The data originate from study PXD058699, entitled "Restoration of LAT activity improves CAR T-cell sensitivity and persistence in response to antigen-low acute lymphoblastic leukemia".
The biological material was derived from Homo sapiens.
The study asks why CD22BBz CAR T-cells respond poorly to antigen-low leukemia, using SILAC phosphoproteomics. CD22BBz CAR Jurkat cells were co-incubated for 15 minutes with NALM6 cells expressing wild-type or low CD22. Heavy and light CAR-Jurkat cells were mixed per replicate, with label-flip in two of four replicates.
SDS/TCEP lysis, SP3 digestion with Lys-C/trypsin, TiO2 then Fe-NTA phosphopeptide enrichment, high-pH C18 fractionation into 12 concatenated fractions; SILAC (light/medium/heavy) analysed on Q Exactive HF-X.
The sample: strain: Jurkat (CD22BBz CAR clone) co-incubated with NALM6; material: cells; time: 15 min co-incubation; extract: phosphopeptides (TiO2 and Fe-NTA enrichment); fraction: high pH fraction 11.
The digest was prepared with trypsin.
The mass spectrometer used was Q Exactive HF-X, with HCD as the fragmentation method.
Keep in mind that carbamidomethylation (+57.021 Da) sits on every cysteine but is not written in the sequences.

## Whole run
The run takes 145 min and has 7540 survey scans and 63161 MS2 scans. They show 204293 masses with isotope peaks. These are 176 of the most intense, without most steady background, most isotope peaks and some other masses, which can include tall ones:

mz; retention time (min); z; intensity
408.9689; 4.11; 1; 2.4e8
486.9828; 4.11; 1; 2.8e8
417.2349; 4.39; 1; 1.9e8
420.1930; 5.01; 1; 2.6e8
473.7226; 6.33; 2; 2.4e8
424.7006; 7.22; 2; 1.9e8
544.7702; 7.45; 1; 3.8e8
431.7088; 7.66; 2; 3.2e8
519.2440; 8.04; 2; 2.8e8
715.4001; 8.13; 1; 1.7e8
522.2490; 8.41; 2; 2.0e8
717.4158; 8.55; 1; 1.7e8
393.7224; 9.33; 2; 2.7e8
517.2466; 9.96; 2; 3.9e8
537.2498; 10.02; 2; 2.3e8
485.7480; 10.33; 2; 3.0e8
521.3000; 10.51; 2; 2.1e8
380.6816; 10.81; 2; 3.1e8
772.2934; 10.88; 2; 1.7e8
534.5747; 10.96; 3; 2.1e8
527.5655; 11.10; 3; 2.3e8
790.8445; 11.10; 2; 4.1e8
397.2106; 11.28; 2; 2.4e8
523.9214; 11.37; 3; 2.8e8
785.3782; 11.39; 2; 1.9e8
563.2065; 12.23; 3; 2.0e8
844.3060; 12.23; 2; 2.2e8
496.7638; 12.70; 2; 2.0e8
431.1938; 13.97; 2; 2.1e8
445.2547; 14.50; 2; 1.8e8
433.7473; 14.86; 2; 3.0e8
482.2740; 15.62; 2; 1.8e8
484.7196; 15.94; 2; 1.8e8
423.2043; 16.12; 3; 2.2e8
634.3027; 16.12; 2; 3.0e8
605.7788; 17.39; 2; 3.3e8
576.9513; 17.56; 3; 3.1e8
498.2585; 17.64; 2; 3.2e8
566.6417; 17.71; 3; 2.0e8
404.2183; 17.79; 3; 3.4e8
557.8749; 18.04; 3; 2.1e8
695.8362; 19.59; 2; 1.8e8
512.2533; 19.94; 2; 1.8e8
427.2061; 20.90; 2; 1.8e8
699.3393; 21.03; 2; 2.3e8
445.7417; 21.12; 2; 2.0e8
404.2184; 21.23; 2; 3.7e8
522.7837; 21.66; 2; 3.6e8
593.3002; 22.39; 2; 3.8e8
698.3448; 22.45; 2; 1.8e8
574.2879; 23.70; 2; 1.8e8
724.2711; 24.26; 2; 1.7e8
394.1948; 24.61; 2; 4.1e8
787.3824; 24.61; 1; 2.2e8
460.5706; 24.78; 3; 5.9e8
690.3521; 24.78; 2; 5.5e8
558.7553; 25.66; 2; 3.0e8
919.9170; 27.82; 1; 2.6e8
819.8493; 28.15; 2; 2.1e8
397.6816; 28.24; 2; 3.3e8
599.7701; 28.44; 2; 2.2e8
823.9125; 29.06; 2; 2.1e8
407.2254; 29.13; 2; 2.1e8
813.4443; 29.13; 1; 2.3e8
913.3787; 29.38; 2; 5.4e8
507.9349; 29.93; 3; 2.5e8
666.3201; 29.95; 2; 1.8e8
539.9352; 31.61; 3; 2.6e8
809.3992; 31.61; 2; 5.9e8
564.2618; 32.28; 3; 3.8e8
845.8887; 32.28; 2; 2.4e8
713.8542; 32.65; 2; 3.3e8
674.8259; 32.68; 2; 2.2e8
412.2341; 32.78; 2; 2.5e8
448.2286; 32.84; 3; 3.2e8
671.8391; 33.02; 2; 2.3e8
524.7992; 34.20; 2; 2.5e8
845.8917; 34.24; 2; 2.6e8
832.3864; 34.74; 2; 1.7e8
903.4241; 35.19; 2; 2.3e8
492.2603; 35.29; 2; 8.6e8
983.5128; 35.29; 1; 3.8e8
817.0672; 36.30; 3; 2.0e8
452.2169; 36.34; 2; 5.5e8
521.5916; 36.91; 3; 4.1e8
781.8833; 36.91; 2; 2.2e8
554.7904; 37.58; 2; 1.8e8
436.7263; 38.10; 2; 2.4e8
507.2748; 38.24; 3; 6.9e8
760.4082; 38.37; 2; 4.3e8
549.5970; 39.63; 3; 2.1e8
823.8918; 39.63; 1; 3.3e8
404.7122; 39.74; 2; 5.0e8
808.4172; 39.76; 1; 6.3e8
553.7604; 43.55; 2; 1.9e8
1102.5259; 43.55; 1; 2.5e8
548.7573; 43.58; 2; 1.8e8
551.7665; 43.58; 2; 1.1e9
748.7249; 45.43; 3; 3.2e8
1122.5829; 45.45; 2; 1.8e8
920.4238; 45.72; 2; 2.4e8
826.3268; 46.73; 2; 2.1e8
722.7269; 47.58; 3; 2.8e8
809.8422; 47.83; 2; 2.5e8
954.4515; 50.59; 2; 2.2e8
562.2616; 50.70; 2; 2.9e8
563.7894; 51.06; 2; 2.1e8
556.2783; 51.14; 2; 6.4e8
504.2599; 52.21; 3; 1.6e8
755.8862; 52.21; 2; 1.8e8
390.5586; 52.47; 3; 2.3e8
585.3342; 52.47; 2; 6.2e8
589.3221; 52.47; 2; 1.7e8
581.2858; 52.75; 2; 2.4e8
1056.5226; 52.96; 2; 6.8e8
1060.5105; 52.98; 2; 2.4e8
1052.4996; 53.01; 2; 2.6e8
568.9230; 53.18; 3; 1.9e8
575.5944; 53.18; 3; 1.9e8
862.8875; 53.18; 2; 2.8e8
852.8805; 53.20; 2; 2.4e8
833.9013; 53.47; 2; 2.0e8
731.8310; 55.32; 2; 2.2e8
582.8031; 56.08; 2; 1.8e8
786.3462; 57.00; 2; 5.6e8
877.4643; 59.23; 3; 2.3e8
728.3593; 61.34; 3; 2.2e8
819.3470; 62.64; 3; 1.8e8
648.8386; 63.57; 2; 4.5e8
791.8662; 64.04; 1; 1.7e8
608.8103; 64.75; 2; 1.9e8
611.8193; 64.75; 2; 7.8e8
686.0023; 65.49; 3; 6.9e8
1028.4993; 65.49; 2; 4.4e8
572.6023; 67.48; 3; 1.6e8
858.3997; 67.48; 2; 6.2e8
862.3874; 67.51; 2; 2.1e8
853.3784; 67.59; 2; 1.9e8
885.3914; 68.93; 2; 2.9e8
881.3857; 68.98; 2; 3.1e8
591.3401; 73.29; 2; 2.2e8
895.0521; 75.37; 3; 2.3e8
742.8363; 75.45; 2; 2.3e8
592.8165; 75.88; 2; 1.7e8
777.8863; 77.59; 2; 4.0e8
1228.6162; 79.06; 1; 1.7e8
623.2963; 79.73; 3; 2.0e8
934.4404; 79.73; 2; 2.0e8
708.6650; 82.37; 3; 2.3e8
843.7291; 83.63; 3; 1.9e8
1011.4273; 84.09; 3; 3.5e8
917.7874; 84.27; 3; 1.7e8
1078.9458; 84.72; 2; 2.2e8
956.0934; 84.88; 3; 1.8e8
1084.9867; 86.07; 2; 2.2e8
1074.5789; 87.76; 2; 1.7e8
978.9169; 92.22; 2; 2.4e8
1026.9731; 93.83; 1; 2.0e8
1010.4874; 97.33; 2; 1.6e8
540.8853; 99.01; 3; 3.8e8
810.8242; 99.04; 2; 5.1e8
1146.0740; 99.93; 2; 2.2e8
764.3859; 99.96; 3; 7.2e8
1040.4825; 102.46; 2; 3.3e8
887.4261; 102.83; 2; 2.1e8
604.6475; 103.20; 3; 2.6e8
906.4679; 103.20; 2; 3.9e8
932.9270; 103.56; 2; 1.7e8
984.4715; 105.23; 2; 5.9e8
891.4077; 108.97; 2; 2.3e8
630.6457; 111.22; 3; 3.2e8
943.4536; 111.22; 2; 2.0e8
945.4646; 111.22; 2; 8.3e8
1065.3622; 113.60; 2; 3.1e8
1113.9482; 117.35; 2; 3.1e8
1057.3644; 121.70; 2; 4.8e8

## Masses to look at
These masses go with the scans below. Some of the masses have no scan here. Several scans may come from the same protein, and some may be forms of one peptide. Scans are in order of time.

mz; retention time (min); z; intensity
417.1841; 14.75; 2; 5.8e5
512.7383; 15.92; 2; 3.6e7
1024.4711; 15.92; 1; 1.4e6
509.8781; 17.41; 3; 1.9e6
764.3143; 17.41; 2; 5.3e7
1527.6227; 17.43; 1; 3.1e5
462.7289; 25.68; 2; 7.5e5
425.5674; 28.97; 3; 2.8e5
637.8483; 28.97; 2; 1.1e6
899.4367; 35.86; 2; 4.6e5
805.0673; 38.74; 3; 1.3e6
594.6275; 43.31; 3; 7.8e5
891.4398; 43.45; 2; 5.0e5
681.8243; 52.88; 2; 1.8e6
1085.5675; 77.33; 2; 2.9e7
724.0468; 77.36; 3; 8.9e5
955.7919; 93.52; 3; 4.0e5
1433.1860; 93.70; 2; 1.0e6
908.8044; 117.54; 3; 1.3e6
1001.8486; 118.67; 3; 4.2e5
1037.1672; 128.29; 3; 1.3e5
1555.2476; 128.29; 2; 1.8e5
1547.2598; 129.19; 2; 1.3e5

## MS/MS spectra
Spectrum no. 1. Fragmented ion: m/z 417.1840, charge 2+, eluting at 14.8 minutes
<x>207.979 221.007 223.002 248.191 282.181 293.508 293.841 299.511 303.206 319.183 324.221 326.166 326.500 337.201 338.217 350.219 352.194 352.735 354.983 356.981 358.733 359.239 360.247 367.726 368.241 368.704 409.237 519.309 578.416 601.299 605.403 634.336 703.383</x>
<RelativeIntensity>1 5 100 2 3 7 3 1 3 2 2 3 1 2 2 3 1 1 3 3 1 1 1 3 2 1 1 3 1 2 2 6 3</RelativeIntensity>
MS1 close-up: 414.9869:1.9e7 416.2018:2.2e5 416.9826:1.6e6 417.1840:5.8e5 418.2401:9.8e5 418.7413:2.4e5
Proposed peptide: TDS[Phospho]IGEK[Label:2H(4)]
Confidence in the match: moderate
Close rivals: T[Phospho]DSIGEK[Label:2H(4)] (very low)
The doubt is over which residue is modified.
Peak labels (first sequence): 337.201 [y3], 519.309 [y5-H3PO4], 634.336 [y6-H3PO4]

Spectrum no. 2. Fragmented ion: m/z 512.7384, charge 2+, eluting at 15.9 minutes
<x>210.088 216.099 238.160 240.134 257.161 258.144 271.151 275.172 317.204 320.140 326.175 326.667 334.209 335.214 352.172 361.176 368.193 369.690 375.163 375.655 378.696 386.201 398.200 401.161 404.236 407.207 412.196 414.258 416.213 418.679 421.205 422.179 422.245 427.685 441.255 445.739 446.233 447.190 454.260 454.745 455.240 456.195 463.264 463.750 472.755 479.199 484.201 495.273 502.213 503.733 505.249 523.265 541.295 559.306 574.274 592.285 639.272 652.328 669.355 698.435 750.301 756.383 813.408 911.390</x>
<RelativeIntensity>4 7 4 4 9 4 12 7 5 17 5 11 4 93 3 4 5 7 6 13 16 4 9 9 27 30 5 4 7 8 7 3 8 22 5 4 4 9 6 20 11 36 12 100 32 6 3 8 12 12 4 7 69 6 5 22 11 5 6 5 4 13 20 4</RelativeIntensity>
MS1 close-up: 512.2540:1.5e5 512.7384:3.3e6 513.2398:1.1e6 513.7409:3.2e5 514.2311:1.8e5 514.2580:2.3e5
Proposed peptide: LGSQHS[Phospho]PGR[Label:13C(6)]
Confidence in the match: very high
Close rivals: none close
Peak labels: 216.099 [int. SQ], 238.160 [y2], 240.134 [b3-H2O], 258.144 [b3], 271.151 [y5-H3PO4²⁺], 317.204 [y3-H2O], 320.140 [y5²⁺], 335.214 [y3], 368.193 [b4-H2O], 375.163 [y6-H2O²⁺], 375.655 [y6-NH3²⁺], 378.696 [y7-H3PO4²⁺], 386.201 [b4], 404.236 [y4-H3PO4], 407.207 [y8-H3PO4²⁺], 418.679 [y7-H2O²⁺], 427.685 [y7²⁺], 447.190 [y8-H2O²⁺], 456.195 [y8²⁺], 463.750 [p-H3PO4²⁺], 484.201 [y4-H2O], 502.213 [y4], 503.733 [p-H2O²⁺], 505.249 [b5-H2O], 523.265 [b5], 541.295 [y5-H3PO4], 592.285 [b6-H3PO4], 639.272 [y5], 669.355 [y6-H3PO4], 750.301 [y6-NH3], 756.383 [y7-H3PO4], 813.408 [y8-H3PO4], 911.390 [y8]

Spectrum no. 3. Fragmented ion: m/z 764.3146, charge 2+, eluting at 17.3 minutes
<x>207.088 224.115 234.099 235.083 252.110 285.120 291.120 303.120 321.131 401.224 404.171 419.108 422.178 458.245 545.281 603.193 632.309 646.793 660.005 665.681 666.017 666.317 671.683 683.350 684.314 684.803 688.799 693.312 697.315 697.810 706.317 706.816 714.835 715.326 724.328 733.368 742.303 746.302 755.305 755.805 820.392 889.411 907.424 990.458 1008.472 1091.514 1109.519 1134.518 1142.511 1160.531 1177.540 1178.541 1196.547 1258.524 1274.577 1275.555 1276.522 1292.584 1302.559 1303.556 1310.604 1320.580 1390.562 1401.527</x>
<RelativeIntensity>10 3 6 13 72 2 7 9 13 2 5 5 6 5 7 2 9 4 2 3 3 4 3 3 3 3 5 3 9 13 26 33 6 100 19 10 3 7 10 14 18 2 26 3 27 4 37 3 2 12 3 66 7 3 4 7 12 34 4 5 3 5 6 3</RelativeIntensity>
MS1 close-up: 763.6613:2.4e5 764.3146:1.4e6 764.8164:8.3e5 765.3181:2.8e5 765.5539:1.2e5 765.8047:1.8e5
Proposed peptide: HNS[Phospho]TTSSTSSGGYR[Label:13C(6)]
Confidence in the match: high
Close rivals: none close
Peak labels: 224.115 [a2], 234.099 [b2-H2O], 235.083 [b2-NH3], 252.110 [b2], 321.131 [b3-H3PO4], 401.224 [y3], 419.108 [b3], 422.178 [b4-H3PO4], 458.245 [y4], 545.281 [y5], 603.193 [b5-H2O], 632.309 [y6], 646.793 [y13-H3PO4²⁺], 715.326 [p-H3PO4²⁺], 755.305 [p-H2O²⁺], 755.805 [p-NH3²⁺], 820.392 [y8], 889.411 [y9-H2O], 907.424 [y9], 990.458 [y10-H2O], 1008.472 [y10], 1091.514 [y11-H2O], 1109.519 [y11], 1178.541 [y12-H3PO4], 1276.522 [y12], 1292.584 [y13-H3PO4], 1390.562 [y13]

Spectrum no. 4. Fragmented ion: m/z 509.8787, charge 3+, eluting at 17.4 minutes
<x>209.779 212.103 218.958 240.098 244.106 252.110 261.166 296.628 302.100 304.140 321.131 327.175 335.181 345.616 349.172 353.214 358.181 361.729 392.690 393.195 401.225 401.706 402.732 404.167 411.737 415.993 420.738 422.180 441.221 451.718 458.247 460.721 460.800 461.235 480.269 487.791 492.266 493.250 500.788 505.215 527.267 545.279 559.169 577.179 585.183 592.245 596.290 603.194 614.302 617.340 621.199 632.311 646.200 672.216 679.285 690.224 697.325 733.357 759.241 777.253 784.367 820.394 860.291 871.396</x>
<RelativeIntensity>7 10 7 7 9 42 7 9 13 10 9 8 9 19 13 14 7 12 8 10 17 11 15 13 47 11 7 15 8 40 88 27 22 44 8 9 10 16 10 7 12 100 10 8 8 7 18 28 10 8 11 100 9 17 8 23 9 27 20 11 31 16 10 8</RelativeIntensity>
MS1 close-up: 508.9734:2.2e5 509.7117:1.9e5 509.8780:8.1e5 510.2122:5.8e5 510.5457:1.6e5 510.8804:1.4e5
Same neutral mass as scan 3, at another charge and at about the same time. The peaks in common include scan 3's b2, y3, y4, y5, y6 and y8.
Proposed peptide: HNS[Phospho]TTSSTSSGGYR[Label:13C(6)]
Confidence in the match: moderate
Close rivals: HNST[Phospho]TSSTSSGGYR[Label:13C(6)] (very low)
The doubt is over which residue is modified.
Peak labels (first sequence): 252.110 [b2], 302.100 [b5-H2O²⁺], 321.131 [b3-H3PO4], 327.175 [y2-NH3], 345.616 [b6-H2O²⁺], 358.181 [y7-H2O²⁺], 401.225 [y3], 422.180 [b4-H3PO4], 441.221 [y4-NH3], 458.247 [y4], 527.267 [y5-H2O], 545.279 [y5], 603.194 [b5-H2O], 614.302 [y6-H2O], 621.199 [b5], 632.311 [y6], 690.224 [b6-H2O], 733.357 [y7], 777.253 [b7-H2O], 820.394 [y8]

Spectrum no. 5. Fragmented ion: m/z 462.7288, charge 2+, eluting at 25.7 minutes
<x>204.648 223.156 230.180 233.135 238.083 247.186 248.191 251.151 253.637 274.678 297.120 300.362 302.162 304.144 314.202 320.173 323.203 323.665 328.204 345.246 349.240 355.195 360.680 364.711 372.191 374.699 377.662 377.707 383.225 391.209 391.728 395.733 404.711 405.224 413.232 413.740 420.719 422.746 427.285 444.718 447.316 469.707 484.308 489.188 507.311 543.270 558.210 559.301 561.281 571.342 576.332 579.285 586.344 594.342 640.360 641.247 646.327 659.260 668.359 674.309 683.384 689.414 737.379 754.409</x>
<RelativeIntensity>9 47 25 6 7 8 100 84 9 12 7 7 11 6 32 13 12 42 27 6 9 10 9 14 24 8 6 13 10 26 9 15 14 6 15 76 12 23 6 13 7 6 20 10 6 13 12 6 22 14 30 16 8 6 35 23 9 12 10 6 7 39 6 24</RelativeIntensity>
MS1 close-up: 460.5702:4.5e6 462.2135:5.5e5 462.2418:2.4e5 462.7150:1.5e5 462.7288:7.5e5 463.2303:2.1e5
Proposed peptide: HLS[Phospho]ASTPK[Label:2H(4)]
Confidence in the match: very high
Close rivals: none close
Peak labels: 223.156 [a2], 230.180 [y2-H2O], 248.191 [y2], 251.151 [b2], 320.173 [b3-H3PO4], 349.240 [y3], 391.209 [b4-H3PO4], 413.740 [p-H3PO4²⁺], 489.188 [b4], 507.311 [y5], 558.210 [b5-H2O], 576.332 [y6-H3PO4], 579.285 [b6-H3PO4], 659.260 [b6-H2O], 674.309 [y6], 689.414 [y7-H3PO4]

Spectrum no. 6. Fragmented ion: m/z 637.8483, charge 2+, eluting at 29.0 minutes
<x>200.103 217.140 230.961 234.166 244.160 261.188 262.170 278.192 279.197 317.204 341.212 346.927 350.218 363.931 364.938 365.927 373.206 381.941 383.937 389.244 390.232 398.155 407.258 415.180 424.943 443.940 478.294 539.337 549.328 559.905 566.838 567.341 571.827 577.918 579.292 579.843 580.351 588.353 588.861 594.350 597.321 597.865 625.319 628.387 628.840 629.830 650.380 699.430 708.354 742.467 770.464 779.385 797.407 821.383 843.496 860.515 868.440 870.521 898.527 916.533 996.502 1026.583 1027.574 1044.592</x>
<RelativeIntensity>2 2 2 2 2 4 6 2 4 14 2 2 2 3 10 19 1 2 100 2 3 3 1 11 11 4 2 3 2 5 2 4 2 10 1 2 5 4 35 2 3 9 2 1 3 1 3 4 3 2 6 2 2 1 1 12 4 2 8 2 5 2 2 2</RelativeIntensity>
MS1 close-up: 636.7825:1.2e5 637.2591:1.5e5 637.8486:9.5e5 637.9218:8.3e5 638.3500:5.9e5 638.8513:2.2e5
Proposed peptide: AR[Label:13C(6)]T[Phospho]PLTAAQQK[Label:2H(4)]
Confidence in the match: very high
Close rivals: none close
Peak labels: 217.140 [b2-NH3], 234.166 [b2], 261.188 [y2-H2O], 262.170 [y2-NH3], 279.197 [y2], 317.204 [b3-H3PO4], 350.218 [b7-H3PO4²⁺], 389.244 [y3-H2O], 390.232 [y3-NH3], 398.155 [b3-NH3], 407.258 [y3], 415.180 [b3], 478.294 [y4], 549.328 [y5], 588.861 [p-H3PO4²⁺], 597.321 [a5], 625.319 [b5], 628.387 [b6-H3PO4], 628.840 [p-H2O²⁺], 650.380 [y6], 699.430 [b7-H3PO4], 708.354 [b6-H2O], 770.464 [b8-H3PO4], 779.385 [b7-H2O], 797.407 [b7], 843.496 [y8-NH3], 860.515 [y8], 868.440 [b8], 898.527 [b9-H3PO4], 996.502 [b9], 1026.583 [b10-H3PO4]

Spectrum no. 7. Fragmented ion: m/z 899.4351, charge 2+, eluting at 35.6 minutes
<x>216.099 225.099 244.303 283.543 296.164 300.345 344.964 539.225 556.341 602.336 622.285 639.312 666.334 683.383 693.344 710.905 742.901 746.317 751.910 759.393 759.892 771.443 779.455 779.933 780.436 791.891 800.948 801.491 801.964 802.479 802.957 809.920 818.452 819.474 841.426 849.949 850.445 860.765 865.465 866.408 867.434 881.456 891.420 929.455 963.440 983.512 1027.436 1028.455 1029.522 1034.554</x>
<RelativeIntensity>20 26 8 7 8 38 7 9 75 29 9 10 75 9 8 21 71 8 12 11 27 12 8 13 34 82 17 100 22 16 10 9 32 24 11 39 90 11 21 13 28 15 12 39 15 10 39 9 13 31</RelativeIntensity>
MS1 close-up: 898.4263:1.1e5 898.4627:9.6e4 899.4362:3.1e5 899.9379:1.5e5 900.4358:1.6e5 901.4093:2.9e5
Proposed peptide: TNPPTQK[Label:2H(4)]PPS[Phospho]PPM[Oxidation]SGR[Label:13C(6)]
Confidence in the match: moderate
Close rivals: none close
Peak labels: 216.099 [b2], 296.164 [int. PPT], 556.341 [int. PPTQK[Label:2H(4)]], 602.336 [y6-CH4SO], 622.285 [b6-NH3], 639.312 [b6], 666.334 [y6], 742.901 [y14-H3PO4²⁺], 759.892 [y14-CH4SO²⁺], 771.443 [b7], 791.891 [y14²⁺], 850.445 [p-H3PO4²⁺], 867.434 [p-CH4SO²⁺], 929.455 [y9-H3PO4], 963.440 [y9-CH4SO], 1027.436 [y9], 1034.554 [b10-H3PO4]

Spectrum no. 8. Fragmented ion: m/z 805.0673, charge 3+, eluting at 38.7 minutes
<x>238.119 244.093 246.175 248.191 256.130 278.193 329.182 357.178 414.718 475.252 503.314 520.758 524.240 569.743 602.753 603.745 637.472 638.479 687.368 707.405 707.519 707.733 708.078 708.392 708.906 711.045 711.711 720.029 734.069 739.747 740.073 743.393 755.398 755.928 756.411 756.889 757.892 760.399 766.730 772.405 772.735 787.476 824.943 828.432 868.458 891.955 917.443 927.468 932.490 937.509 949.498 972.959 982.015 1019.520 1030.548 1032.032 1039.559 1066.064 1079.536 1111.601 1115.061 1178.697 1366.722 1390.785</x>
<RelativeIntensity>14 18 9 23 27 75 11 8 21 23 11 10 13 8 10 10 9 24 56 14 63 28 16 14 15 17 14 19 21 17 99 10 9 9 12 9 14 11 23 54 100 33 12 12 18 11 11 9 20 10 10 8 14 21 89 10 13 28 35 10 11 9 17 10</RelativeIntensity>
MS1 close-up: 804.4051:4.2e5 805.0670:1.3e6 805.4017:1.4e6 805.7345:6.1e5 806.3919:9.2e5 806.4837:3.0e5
Proposed peptide: SPAPVQSPR[Label:13C(6)]PQSQPPHSSPS[Phospho]PR[Label:13C(6)]
Confidence in the match: low
Close rivals: SPAPVQSPR[Label:13C(6)]PQSQPPHSS[Phospho]PSPR[Label:13C(6)] (very low); SPAPVQSPR[Label:13C(6)]PQSQPPHS[Phospho]SPSPR[Label:13C(6)] (very low)
The doubt is over which residue is modified.
Peak labels (first sequence): 238.119 [b3-H2O], 256.130 [b3], 278.193 [y2], 475.252 [y9-H3PO4²⁺], 524.240 [y9²⁺], 720.029 [y19³⁺], 755.398 [y7-H3PO4], 772.405 [p-H3PO4³⁺], 772.735 [p-H3PO4³⁺ M+1], 824.943 [y15-H3PO4²⁺], 868.458 [y16-H3PO4²⁺], 917.443 [y16²⁺], 927.468 [b18-H2O²⁺], 932.490 [y17-H3PO4²⁺], 949.498 [y9-H3PO4], 972.959 [y17-NH3²⁺], 982.015 [y18-H3PO4²⁺], 1019.520 [b20-H3PO4²⁺], 1030.548 [y19-H3PO4²⁺], 1066.064 [y20-H3PO4²⁺], 1079.536 [y19²⁺], 1115.061 [y20²⁺], 1366.722 [b13]

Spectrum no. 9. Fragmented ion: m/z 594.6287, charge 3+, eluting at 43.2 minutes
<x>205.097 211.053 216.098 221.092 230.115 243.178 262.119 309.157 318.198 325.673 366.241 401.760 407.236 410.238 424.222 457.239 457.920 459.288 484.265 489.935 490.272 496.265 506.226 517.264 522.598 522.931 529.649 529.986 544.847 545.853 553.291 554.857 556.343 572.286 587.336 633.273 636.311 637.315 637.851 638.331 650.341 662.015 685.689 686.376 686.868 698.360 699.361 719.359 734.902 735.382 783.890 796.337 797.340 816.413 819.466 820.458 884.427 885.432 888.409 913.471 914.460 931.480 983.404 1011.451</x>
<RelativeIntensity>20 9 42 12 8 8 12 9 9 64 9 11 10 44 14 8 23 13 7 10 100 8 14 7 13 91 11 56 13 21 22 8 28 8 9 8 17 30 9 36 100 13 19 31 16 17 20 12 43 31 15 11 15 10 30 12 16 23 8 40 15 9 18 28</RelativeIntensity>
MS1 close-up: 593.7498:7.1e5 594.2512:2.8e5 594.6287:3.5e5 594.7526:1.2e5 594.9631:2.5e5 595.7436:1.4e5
Proposed peptide: TNPPTQK[Label:2H(4)]PPS[Phospho]PPMSGR[Label:13C(6)]
Confidence in the match: very high
Close rivals: none close
Peak labels: 216.098 [b2], 309.157 [int. NPP], 325.673 [y6²⁺], 424.222 [int. PPTQ], 457.239 [y9-H3PO4²⁺], 459.288 [int. PTQK[Label:2H(4)]], 506.226 [y9²⁺], 522.931 [y14³⁺], 553.291 [y5], 556.343 [int. PPTQK[Label:2H(4)]], 572.286 [y10²⁺], 636.311 [y11²⁺], 637.851 [y12-H3PO4²⁺], 650.341 [y6], 686.376 [y13-H3PO4²⁺], 719.359 [y7-H3PO4], 734.902 [y14-H3PO4²⁺], 783.890 [y14²⁺], 816.413 [y8-H3PO4], 913.471 [y9-H3PO4], 1011.451 [y9]

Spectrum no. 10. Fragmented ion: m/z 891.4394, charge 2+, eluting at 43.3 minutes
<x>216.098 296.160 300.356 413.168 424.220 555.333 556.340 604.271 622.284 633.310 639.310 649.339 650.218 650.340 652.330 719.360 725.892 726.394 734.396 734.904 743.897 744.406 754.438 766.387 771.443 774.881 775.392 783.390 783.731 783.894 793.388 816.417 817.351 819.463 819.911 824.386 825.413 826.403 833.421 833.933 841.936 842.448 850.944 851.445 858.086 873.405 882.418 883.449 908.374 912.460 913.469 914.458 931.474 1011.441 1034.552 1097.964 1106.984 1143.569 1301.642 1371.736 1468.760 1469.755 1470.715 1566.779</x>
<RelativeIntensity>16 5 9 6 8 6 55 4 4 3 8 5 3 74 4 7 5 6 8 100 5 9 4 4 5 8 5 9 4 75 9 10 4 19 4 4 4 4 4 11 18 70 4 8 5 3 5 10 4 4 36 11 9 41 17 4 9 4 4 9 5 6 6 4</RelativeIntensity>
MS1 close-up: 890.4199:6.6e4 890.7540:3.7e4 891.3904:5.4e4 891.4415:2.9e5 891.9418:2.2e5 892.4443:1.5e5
Same neutral mass as scan 9, at another charge and at about the same time. The peaks in common include that scan's b2, y6, y9 and y14²⁺.
Proposed peptide: TNPPTQK[Label:2H(4)]PPS[Phospho]PPMSGR[Label:13C(6)]
Confidence in the match: high
Close rivals: none close
Peak labels: 216.098 [b2], 296.160 [int. PPT], 424.220 [int. PPTQ], 556.340 [int. PPTQK[Label:2H(4)]], 622.284 [b6-NH3], 633.310 [y6-NH3], 639.310 [b6], 650.340 [y6], 719.360 [y7-H3PO4], 734.904 [y14-H3PO4²⁺], 771.443 [b7], 774.881 [y14-H2O²⁺], 775.392 [y14-NH3²⁺], 783.894 [y14²⁺], 816.417 [y8-H3PO4], 817.351 [y7], 842.448 [p-H3PO4²⁺], 851.445 [b8-NH3], 882.418 [p-H2O²⁺], 913.469 [y9-H3PO4], 1011.441 [y9], 1034.552 [b10-H3PO4], 1143.569 [y10], 1371.736 [y13-H3PO4], 1566.779 [y14]

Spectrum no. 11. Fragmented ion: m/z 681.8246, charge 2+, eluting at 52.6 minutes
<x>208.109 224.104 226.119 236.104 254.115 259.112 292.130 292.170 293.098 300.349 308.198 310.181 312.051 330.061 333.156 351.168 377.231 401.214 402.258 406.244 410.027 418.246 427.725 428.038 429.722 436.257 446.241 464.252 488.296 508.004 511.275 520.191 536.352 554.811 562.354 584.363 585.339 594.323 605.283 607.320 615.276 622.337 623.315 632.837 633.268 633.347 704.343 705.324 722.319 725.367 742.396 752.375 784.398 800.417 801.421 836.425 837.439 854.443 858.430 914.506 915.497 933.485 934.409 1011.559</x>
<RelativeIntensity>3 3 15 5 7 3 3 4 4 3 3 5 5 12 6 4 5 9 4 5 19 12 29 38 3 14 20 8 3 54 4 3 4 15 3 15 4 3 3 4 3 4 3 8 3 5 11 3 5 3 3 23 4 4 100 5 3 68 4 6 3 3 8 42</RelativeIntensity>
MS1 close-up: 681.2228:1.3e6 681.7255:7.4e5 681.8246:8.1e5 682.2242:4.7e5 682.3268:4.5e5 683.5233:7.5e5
Proposed peptide: SS[Phospho]PPLPPPAEER[Label:13C(6)]
Confidence in the match: moderate
Close rivals: S[Phospho]SPPLPPPAEER[Label:13C(6)] (very low)
The doubt is over which residue is modified.
Peak labels (first sequence): 254.115 [b3-H3PO4], 292.170 [y2-H2O], 308.198 [int. PPL], 310.181 [y2], 351.168 [b4-H3PO4], 401.214 [y7²⁺], 464.252 [b5-H3PO4], 554.811 [y10²⁺], 607.320 [y5], 632.837 [p-H3PO4²⁺], 784.398 [y7-NH3], 801.421 [y7], 914.506 [y8], 1011.559 [y9]

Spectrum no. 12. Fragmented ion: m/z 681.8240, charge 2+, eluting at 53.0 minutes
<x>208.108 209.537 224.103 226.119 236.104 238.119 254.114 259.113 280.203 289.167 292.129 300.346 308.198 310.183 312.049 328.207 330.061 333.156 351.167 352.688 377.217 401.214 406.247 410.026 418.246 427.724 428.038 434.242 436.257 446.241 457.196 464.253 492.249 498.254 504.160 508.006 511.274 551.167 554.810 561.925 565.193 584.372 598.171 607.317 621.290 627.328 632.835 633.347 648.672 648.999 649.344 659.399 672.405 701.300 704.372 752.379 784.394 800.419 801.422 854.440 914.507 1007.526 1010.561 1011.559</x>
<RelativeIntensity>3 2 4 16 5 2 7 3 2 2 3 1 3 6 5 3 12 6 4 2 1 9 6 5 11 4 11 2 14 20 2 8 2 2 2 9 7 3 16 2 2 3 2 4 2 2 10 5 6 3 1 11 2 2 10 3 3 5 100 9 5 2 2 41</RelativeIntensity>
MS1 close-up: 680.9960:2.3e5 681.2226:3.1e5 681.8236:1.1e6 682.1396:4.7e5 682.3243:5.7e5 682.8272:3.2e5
Proposed peptide: SS[Phospho]PPLPPPAEER[Label:13C(6)]
Confidence in the match: moderate
Close rivals: S[Phospho]SPPLPPPAEER[Label:13C(6)] (very low)
The doubt is over which residue is modified.
Peak labels (first sequence): 254.114 [b3-H3PO4], 308.198 [int. PPL], 310.183 [y2], 351.167 [b4-H3PO4], 352.688 [y6²⁺], 401.214 [y7²⁺], 464.253 [b5-H3PO4], 492.249 [y4-H2O], 554.810 [y10²⁺], 607.317 [y5], 621.290 [int. PPPAEE], 632.835 [p-H3PO4²⁺], 704.372 [y6], 784.394 [y7-NH3], 801.422 [y7], 914.507 [y8], 1011.559 [y9]

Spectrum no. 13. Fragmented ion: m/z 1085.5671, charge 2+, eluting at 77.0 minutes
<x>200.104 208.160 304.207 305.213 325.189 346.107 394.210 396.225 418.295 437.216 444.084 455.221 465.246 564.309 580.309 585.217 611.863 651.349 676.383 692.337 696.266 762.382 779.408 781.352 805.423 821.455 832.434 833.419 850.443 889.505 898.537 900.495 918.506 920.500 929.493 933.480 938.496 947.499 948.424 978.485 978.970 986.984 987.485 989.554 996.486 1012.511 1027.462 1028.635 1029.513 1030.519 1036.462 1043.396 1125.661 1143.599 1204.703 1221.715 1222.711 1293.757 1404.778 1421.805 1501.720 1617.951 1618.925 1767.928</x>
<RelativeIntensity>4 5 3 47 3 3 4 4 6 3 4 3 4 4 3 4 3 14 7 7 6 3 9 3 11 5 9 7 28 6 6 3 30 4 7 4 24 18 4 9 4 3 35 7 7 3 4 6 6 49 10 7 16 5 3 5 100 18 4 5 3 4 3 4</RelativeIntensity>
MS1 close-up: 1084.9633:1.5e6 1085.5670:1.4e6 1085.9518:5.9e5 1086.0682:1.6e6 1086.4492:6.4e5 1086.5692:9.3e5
Proposed peptide: AQSVS[Phospho]PVQAPPPGGSAQLLPGK[Label:2H(4)]
Confidence in the match: moderate
Close rivals: AQS[Phospho]VSPVQAPPPGGSAQLLPGK[Label:2H(4)] (very low)
The doubt is over which residue is modified.
Peak labels (first sequence): 200.104 [b2], 208.160 [y2], 305.213 [y3], 325.189 [int. PVQ], 394.210 [int. QAPP], 396.225 [int. PVQA], 418.295 [y4], 455.221 [b5-H3PO4], 611.863 [y13²⁺], 651.349 [b7-H3PO4], 779.408 [b8-H3PO4], 850.443 [b9-H3PO4], 947.499 [b10-H3PO4], 948.424 [b9], 1027.462 [b10-H2O], 1125.661 [y12], 1204.703 [y13-H2O], 1222.711 [y13], 1293.757 [y14], 1404.778 [y15-NH3], 1421.805 [y15], 1617.951 [y17], 1767.928 [b19-H3PO4]

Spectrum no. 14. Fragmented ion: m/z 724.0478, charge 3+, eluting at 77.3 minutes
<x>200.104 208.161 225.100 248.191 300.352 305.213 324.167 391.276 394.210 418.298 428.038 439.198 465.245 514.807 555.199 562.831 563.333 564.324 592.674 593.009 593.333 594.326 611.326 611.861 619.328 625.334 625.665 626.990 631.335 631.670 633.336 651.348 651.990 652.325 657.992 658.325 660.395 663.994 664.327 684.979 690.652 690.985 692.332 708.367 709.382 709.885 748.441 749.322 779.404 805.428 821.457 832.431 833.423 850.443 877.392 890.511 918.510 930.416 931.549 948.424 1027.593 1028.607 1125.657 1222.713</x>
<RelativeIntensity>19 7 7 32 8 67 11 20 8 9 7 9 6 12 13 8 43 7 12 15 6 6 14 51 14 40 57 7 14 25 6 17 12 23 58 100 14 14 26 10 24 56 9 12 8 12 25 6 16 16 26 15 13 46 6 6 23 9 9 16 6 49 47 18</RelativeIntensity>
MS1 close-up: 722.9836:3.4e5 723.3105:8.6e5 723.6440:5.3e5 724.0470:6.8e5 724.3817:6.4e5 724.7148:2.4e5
Proposed peptide: AQSVS[Phospho]PVQAPPPGGSAQLLPGK[Label:2H(4)]
Confidence in the match: moderate
Close rivals: AQS[Phospho]VSPVQAPPPGGSAQLLPGK[Label:2H(4)] (very low)
The doubt is over which residue is modified.
Peak labels (first sequence): 200.104 [b2], 208.161 [y2], 305.213 [y3], 394.210 [int. QAPP], 418.298 [y4], 514.807 [y11²⁺], 563.333 [y12²⁺], 611.861 [y13²⁺], 651.348 [b7-H3PO4], 749.322 [b7], 779.404 [b8-H3PO4], 850.443 [b9-H3PO4], 877.392 [b8], 930.416 [b9-H2O], 931.549 [y10], 948.424 [b9], 1028.607 [y11], 1125.657 [y12], 1222.713 [y13]

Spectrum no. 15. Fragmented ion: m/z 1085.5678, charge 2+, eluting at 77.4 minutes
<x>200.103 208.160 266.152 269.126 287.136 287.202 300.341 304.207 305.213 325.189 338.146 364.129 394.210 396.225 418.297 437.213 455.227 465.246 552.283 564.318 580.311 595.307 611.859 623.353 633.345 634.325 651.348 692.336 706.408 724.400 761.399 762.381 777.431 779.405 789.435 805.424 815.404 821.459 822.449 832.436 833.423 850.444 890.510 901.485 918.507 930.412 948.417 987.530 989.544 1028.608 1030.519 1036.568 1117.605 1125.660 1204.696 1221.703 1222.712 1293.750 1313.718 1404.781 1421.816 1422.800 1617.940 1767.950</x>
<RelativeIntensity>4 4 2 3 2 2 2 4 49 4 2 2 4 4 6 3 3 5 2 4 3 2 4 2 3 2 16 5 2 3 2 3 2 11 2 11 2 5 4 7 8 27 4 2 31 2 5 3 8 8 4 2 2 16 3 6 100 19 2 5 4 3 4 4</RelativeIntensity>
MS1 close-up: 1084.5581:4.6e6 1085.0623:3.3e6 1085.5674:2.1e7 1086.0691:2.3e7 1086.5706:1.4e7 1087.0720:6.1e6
Proposed peptide: AQSVS[Phospho]PVQAPPPGGSAQLLPGK[Label:2H(4)]
Confidence in the match: very high
Close rivals: none close
Peak labels: 200.103 [b2], 208.160 [y2], 266.152 [int. APP], 269.126 [b3-H2O], 287.136 [b3], 287.202 [y3-H2O], 305.213 [y3], 325.189 [int. PVQ], 364.129 [int. VS[Phospho]P], 394.210 [int. QAPP], 396.225 [int. PVQA], 418.297 [y4], 455.227 [b5-H3PO4], 552.283 [b6-H3PO4], 611.859 [y13²⁺], 651.348 [b7-H3PO4], 779.405 [b8-H3PO4], 850.444 [b9-H3PO4], 930.412 [b9-H2O], 948.417 [b9], 1028.608 [y11], 1125.660 [y12], 1204.696 [y13-H2O], 1222.712 [y13], 1293.750 [y14], 1404.781 [y15-NH3], 1421.816 [y15], 1617.940 [y17], 1767.950 [b19-H3PO4]

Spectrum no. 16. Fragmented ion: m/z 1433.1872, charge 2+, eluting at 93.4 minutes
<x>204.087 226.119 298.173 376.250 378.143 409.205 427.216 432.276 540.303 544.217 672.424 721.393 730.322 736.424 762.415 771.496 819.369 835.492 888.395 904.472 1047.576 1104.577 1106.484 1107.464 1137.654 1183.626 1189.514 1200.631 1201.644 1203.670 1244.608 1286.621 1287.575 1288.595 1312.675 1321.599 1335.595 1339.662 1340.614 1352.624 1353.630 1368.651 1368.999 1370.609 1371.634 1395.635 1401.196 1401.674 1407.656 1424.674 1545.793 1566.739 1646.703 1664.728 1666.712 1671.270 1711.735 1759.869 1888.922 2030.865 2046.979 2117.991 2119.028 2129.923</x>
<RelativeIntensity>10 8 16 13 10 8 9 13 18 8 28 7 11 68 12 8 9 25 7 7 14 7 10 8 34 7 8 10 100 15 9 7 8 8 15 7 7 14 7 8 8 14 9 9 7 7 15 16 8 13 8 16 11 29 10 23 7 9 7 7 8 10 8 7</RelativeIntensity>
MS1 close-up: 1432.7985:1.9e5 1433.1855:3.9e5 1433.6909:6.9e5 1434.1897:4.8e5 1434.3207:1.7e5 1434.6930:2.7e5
Proposed peptide: VPT[Phospho]PSSVASAETNSQQPGPDVPVLEM[Oxidation]K[Label:2H(4)]
Confidence in the match: very high
Close rivals: none close
Peak labels: 226.119 [int. QP], 298.173 [y2], 378.143 [b3], 409.205 [y3-H2O], 427.216 [y3], 540.303 [y4], 544.217 [b5-H2O], 672.424 [y6-CH4SO], 721.393 [b8-H3PO4], 730.322 [b7-H2O], 736.424 [y6], 771.496 [y7-CH4SO], 819.369 [b8], 835.492 [y7], 888.395 [b9-H2O], 1047.576 [y9], 1104.577 [y10], 1106.484 [b11], 1183.626 [y11-H2O], 1189.514 [b12-H2O], 1201.644 [y11], 1244.608 [y24²⁺], 1312.675 [y12-NH3], 1424.674 [p-NH3²⁺], 1566.739 [b16-H3PO4], 1646.703 [b16-H2O], 1664.728 [b16], 1759.869 [y16], 1888.922 [y17], 2030.865 [b20], 2046.979 [y19], 2117.991 [y20], 2129.923 [b21]

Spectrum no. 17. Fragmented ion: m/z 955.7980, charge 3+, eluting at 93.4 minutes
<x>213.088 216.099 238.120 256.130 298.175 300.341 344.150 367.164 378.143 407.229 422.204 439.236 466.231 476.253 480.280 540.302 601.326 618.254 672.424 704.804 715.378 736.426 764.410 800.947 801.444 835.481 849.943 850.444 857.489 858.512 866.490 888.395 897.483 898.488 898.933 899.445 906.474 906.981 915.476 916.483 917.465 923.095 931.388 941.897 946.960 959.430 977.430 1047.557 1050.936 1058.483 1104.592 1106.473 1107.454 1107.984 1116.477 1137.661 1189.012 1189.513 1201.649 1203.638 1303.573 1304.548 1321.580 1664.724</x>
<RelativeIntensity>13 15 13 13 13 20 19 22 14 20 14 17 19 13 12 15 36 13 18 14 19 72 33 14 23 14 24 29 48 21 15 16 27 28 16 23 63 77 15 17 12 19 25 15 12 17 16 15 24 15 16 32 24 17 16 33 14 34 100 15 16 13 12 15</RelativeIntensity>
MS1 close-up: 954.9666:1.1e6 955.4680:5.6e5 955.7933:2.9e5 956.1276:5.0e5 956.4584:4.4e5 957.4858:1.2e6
Same neutral mass as scan 16, at another charge and at about the same time. Recurring here: that scan's b16, y2, y4, y6, y7, y9, y10 and y11.
Proposed peptide: VPT[Phospho]PSSVASAETNSQQPGPDVPVLEM[Oxidation]K[Label:2H(4)]
Confidence in the match: moderate
Close rivals: VPTPS[Phospho]SVASAETNSQQPGPDVPVLEM[Oxidation]K[Label:2H(4)] (very low); VPTPSS[Phospho]VASAETNSQQPGPDVPVLEM[Oxidation]K[Label:2H(4)] (very low)
The doubt is over which residue is modified.
Peak labels (first sequence): 298.175 [y2], 367.164 [int. PGPD], 378.143 [b3], 466.231 [int. PGPDV], 540.302 [y4], 601.326 [y11²⁺], 672.424 [y6-CH4SO], 736.426 [y6], 835.481 [y7], 888.395 [b9-H2O], 959.430 [b10-H2O], 977.430 [b10], 1047.557 [y9], 1104.592 [y10], 1106.473 [b11], 1189.513 [b12-H2O], 1201.649 [y11], 1303.573 [b13-H2O], 1304.548 [b13-NH3], 1321.580 [b13], 1664.724 [b16]

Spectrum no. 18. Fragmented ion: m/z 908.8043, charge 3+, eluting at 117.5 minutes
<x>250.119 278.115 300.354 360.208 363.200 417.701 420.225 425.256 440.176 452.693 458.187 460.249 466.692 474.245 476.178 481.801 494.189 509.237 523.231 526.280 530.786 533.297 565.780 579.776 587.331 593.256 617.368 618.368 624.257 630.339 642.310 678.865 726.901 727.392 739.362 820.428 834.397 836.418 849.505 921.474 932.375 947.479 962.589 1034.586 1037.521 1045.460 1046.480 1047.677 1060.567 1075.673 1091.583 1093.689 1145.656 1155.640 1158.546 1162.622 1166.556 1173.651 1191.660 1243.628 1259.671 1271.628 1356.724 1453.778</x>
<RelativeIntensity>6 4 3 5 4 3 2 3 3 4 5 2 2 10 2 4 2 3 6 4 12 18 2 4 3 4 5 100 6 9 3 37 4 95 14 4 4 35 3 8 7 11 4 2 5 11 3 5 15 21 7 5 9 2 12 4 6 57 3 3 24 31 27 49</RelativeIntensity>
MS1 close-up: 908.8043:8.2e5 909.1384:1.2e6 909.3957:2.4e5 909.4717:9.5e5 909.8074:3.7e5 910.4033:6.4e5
Proposed peptide: S[Phospho]R[Label:13C(6)]QPS[Phospho]PLLLLPPPAGLTSDPGPSVR[Label:13C(6)]
Confidence in the match: very high
Close rivals: none close
Peak labels: 360.208 [b3-H3PO4], 363.200 [int. PPPA], 417.701 [b7-H3PO4²⁺], 420.225 [int. PPPAG], 440.176 [b3-H2O], 458.187 [b3], 466.692 [b7²⁺], 474.245 [b8-H3PO4²⁺], 523.231 [b8²⁺], 530.786 [b9-H3PO4²⁺], 579.776 [b9²⁺], 587.331 [b10-H3PO4²⁺], 618.368 [y6], 624.257 [b5-H3PO4], 630.339 [y13²⁺], 678.865 [y14²⁺], 727.392 [y15²⁺], 820.428 [y8], 834.397 [b7-H3PO4], 921.474 [y9], 932.375 [b7], 947.479 [b8-H3PO4], 1045.460 [b8], 1060.567 [b9-H3PO4], 1091.583 [y11], 1158.546 [b9], 1162.622 [y12], 1173.651 [b10-H3PO4], 1243.628 [a10], 1259.671 [y13], 1271.628 [b10], 1356.724 [y14], 1453.778 [y15]

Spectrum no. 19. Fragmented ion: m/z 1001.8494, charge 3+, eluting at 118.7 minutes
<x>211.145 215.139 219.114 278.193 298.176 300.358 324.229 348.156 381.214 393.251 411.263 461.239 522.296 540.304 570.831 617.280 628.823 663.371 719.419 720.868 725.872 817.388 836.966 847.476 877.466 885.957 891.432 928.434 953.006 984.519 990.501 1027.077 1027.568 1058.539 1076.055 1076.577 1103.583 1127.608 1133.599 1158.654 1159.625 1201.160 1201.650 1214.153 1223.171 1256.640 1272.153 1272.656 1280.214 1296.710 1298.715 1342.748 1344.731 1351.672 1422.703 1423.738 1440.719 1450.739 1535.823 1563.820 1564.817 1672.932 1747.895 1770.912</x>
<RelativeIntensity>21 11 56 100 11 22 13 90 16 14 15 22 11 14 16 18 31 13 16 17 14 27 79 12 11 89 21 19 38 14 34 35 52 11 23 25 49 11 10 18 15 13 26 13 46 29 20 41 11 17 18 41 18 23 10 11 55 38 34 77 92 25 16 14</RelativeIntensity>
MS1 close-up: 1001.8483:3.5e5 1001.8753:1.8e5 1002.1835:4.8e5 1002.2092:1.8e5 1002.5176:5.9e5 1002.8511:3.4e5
Proposed peptide: FAELPEFR[Label:13C(6)]PEEVLPSPTLQSLATS[Phospho]PR[Label:13C(6)]
Confidence in the match: high
Close rivals: none close
Peak labels: 211.145 [int. LP], 215.139 [int. TL], 219.114 [b2], 278.193 [y2], 298.176 [int. LPS], 348.156 [b3], 461.239 [b4], 617.280 [y5], 628.823 [y11²⁺], 719.419 [y7-H3PO4], 720.868 [y13²⁺], 725.872 [b12²⁺], 817.388 [y7], 847.476 [y8-H3PO4], 928.434 [y8-NH3], 1058.539 [y9], 1076.577 [y19-H2O²⁺], 1158.654 [y11-H3PO4], 1223.171 [y22-H3PO4²⁺], 1256.640 [y11], 1272.153 [y22²⁺], 1272.656 [y22²⁺ M+1], 1342.748 [y13-H3PO4], 1351.672 [b11], 1422.703 [y13-H2O], 1440.719 [y13], 1450.739 [b12], 1535.823 [a13], 1563.820 [b13], 1564.817 [b13 M+1], 1747.895 [b15]

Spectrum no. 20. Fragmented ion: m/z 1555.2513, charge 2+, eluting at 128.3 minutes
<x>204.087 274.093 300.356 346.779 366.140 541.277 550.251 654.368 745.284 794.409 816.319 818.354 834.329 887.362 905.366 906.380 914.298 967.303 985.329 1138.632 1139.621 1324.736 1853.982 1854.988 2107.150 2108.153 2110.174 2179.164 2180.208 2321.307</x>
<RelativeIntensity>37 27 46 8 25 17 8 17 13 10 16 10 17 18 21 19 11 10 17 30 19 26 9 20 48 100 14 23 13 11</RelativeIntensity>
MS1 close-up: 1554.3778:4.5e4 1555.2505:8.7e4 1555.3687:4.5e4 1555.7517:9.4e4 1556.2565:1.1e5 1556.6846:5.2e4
Proposed peptide: S[Phospho]M[Oxidation]SETGTAAAPGVSSELLSVAAQTLLSSDTK[Label:2H(4)]
Confidence in the match: very low
Close rivals: SM[Oxidation]S[Phospho]ETGTAAAPGVSSELLSVAAQTLLSSDTK[Label:2H(4)] (very low); SM[Oxidation]SETGT[Phospho]AAAPGVSSELLSVAAQTLLSSDTK[Label:2H(4)] (very low); SM[Oxidation]SET[Phospho]GTAAAPGVSSELLSVAAQTLLSSDTK[Label:2H(4)] (very low)
The doubt is over which residue is modified.
Peak labels (first sequence): 541.277 [y5], 654.368 [y6], 834.329 [b9-H3PO4], 905.366 [b10-H3PO4], 914.298 [b9-H2O], 985.329 [b10-H2O], 1138.632 [y11], 1324.736 [y13], 1853.982 [y18], 1854.988 [y18 M+1], 2107.150 [y21], 2108.153 [y21 M+1]

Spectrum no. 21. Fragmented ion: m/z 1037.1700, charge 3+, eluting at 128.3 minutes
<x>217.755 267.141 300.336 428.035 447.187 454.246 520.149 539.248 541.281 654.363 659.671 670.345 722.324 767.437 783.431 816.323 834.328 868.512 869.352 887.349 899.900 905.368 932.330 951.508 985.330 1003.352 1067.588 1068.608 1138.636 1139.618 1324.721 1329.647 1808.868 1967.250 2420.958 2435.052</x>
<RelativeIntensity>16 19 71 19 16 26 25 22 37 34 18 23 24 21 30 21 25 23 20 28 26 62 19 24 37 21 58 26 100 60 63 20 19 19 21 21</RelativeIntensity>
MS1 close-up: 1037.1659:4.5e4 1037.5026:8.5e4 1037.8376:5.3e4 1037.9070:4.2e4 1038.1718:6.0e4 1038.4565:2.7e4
Proposed peptide: S[Phospho]M[Oxidation]SETGTAAAPGVSSELLSVAAQTLLSSDTK[Label:2H(4)]
Confidence in the match: low
Close rivals: SM[Oxidation]S[Phospho]ETGTAAAPGVSSELLSVAAQTLLSSDTK[Label:2H(4)] (very low); SM[Oxidation]SET[Phospho]GTAAAPGVSSELLSVAAQTLLSSDTK[Label:2H(4)] (very low); SM[Oxidation]SETGT[Phospho]AAAPGVSSELLSVAAQTLLSSDTK[Label:2H(4)] (very low)
The doubt is over which residue is modified.
Peak labels (first sequence): 454.246 [y4], 541.281 [y5], 654.363 [y6], 767.437 [y7], 834.328 [b9-H3PO4], 905.368 [b10-H3PO4], 985.330 [b10-H2O], 1003.352 [b10], 1067.588 [y10], 1138.636 [y11], 1324.721 [y13]

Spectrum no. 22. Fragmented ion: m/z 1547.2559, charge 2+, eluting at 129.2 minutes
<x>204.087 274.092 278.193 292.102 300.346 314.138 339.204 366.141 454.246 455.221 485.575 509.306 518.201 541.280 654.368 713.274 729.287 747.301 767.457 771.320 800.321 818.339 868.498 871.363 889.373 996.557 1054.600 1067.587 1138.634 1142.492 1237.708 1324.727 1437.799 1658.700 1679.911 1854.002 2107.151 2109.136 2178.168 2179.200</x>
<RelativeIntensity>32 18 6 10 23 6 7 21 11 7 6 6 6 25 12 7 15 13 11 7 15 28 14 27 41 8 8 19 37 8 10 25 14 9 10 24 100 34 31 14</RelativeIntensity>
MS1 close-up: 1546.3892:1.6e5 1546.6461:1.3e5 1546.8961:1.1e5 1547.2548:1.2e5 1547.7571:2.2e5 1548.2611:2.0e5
Proposed peptide: S[Phospho]MSETGTAAAPGVSSELLSVAAQTLLSSDTK[Label:2H(4)]
Confidence in the match: low
Close rivals: SMS[Phospho]ETGTAAAPGVSSELLSVAAQTLLSSDTK[Label:2H(4)] (very low); SMSETGT[Phospho]AAAPGVSSELLSVAAQTLLSSDTK[Label:2H(4)] (very low); SMSET[Phospho]GTAAAPGVSSELLSVAAQTLLSSDTK[Label:2H(4)] (very low)
The doubt is over which residue is modified.
Peak labels (first sequence): 454.246 [y4], 518.201 [b5-H3PO4], 541.280 [y5], 654.368 [y6], 747.301 [b8-H3PO4], 767.457 [y7], 818.339 [b9-H3PO4], 868.498 [y8], 889.373 [b10-H3PO4], 996.557 [y9], 1067.587 [y10], 1138.634 [y11], 1142.492 [b13-H3PO4], 1237.708 [y12], 1324.727 [y13], 1437.799 [y14], 1679.911 [y16], 1854.002 [y18], 2107.151 [y21], 2178.168 [y22]

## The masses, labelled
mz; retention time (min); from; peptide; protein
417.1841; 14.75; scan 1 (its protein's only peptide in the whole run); TDS[Phospho]IGEK[Label:2H(4)] (site uncertain); MON2 (rests on one peptide)
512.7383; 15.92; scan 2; LGSQHS[Phospho]PGR[Label:13C(6)]; ABI1
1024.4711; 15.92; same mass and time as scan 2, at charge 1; LGSQHS[Phospho]PGR[Label:13C(6)]; ABI1
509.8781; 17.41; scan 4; HNS[Phospho]TTSSTSSGGYR[Label:13C(6)] (site uncertain); ABI1
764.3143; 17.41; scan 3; HNS[Phospho]TTSSTSSGGYR[Label:13C(6)]; ABI1
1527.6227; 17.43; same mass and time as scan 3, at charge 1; HNS[Phospho]TTSSTSSGGYR[Label:13C(6)]; ABI1
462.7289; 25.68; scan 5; HLS[Phospho]ASTPK[Label:2H(4)]; CIC
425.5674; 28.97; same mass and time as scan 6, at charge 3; AR[Label:13C(6)]T[Phospho]PLTAAQQK[Label:2H(4)]; CIC
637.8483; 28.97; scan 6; AR[Label:13C(6)]T[Phospho]PLTAAQQK[Label:2H(4)]; CIC
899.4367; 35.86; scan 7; TNPPTQK[Label:2H(4)]PPS[Phospho]PPM[Oxidation]SGR[Label:13C(6)] (uncertain); ABI1, if the peptide is right
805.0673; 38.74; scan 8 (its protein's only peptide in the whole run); SPAPVQSPR[Label:13C(6)]PQSQPPHSSPS[Phospho]PR[Label:13C(6)] (site uncertain); CREBBP (rests on one peptide)
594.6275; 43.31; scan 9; TNPPTQK[Label:2H(4)]PPS[Phospho]PPMSGR[Label:13C(6)]; ABI1
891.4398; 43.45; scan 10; TNPPTQK[Label:2H(4)]PPS[Phospho]PPMSGR[Label:13C(6)]; ABI1
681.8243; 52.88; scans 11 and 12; SS[Phospho]PPLPPPAEER[Label:13C(6)] (site uncertain); CIC
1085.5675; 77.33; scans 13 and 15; AQSVS[Phospho]PVQAPPPGGSAQLLPGK[Label:2H(4)]; CIC
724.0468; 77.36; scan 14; AQSVS[Phospho]PVQAPPPGGSAQLLPGK[Label:2H(4)] (site uncertain); CIC
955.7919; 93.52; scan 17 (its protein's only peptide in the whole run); VPT[Phospho]PSSVASAETNSQQPGPDVPVLEM[Oxidation]K[Label:2H(4)] (site uncertain); CREBBP (rests on one peptide)
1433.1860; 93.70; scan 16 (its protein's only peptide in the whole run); VPT[Phospho]PSSVASAETNSQQPGPDVPVLEM[Oxidation]K[Label:2H(4)]; CREBBP (rests on one peptide)
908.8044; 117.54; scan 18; S[Phospho]R[Label:13C(6)]QPS[Phospho]PLLLLPPPAGLTSDPGPSVR[Label:13C(6)]; CIC
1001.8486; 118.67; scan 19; FAELPEFR[Label:13C(6)]PEEVLPSPTLQSLATS[Phospho]PR[Label:13C(6)]; CIC
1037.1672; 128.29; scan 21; S[Phospho]M[Oxidation]SETGTAAAPGVSSELLSVAAQTLLSSDTK[Label:2H(4)] (site uncertain); CIC
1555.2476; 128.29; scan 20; S[Phospho]M[Oxidation]SETGTAAAPGVSSELLSVAAQTLLSSDTK[Label:2H(4)] (only a guess); CIC, if the peptide is right
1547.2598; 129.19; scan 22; S[Phospho]MSETGTAAAPGVSSELLSVAAQTLLSSDTK[Label:2H(4)] (site uncertain); CIC

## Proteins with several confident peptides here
- Scans 2, 3, 4, 9 and 10: 3 peptides of Abl interactor 1 (ABI1, Q8IZP0). These scans cover residues 174-189, 220-228 and 321-334 of its 508 residues. Scan 7 may belong here too.
- Scans 5, 6, 11, 12, 13, 14, 15, 18, 19, 21 and 22: 7 peptides of Protein capicua homolog (CIC, Q96RK0). These scans cover residues 470-480, 662-669, 776-800, 1208-1238, 1809-1830, 2154-2165 and 2268-2293 of its 2517 residues. Scan 20 may belong here too.
- Scans 8, 16 and 17: 2 peptides of CREB-binding protein (CREBBP, Q92793). These scans cover residues 972-998 and 2345-2366 of its 2442 residues.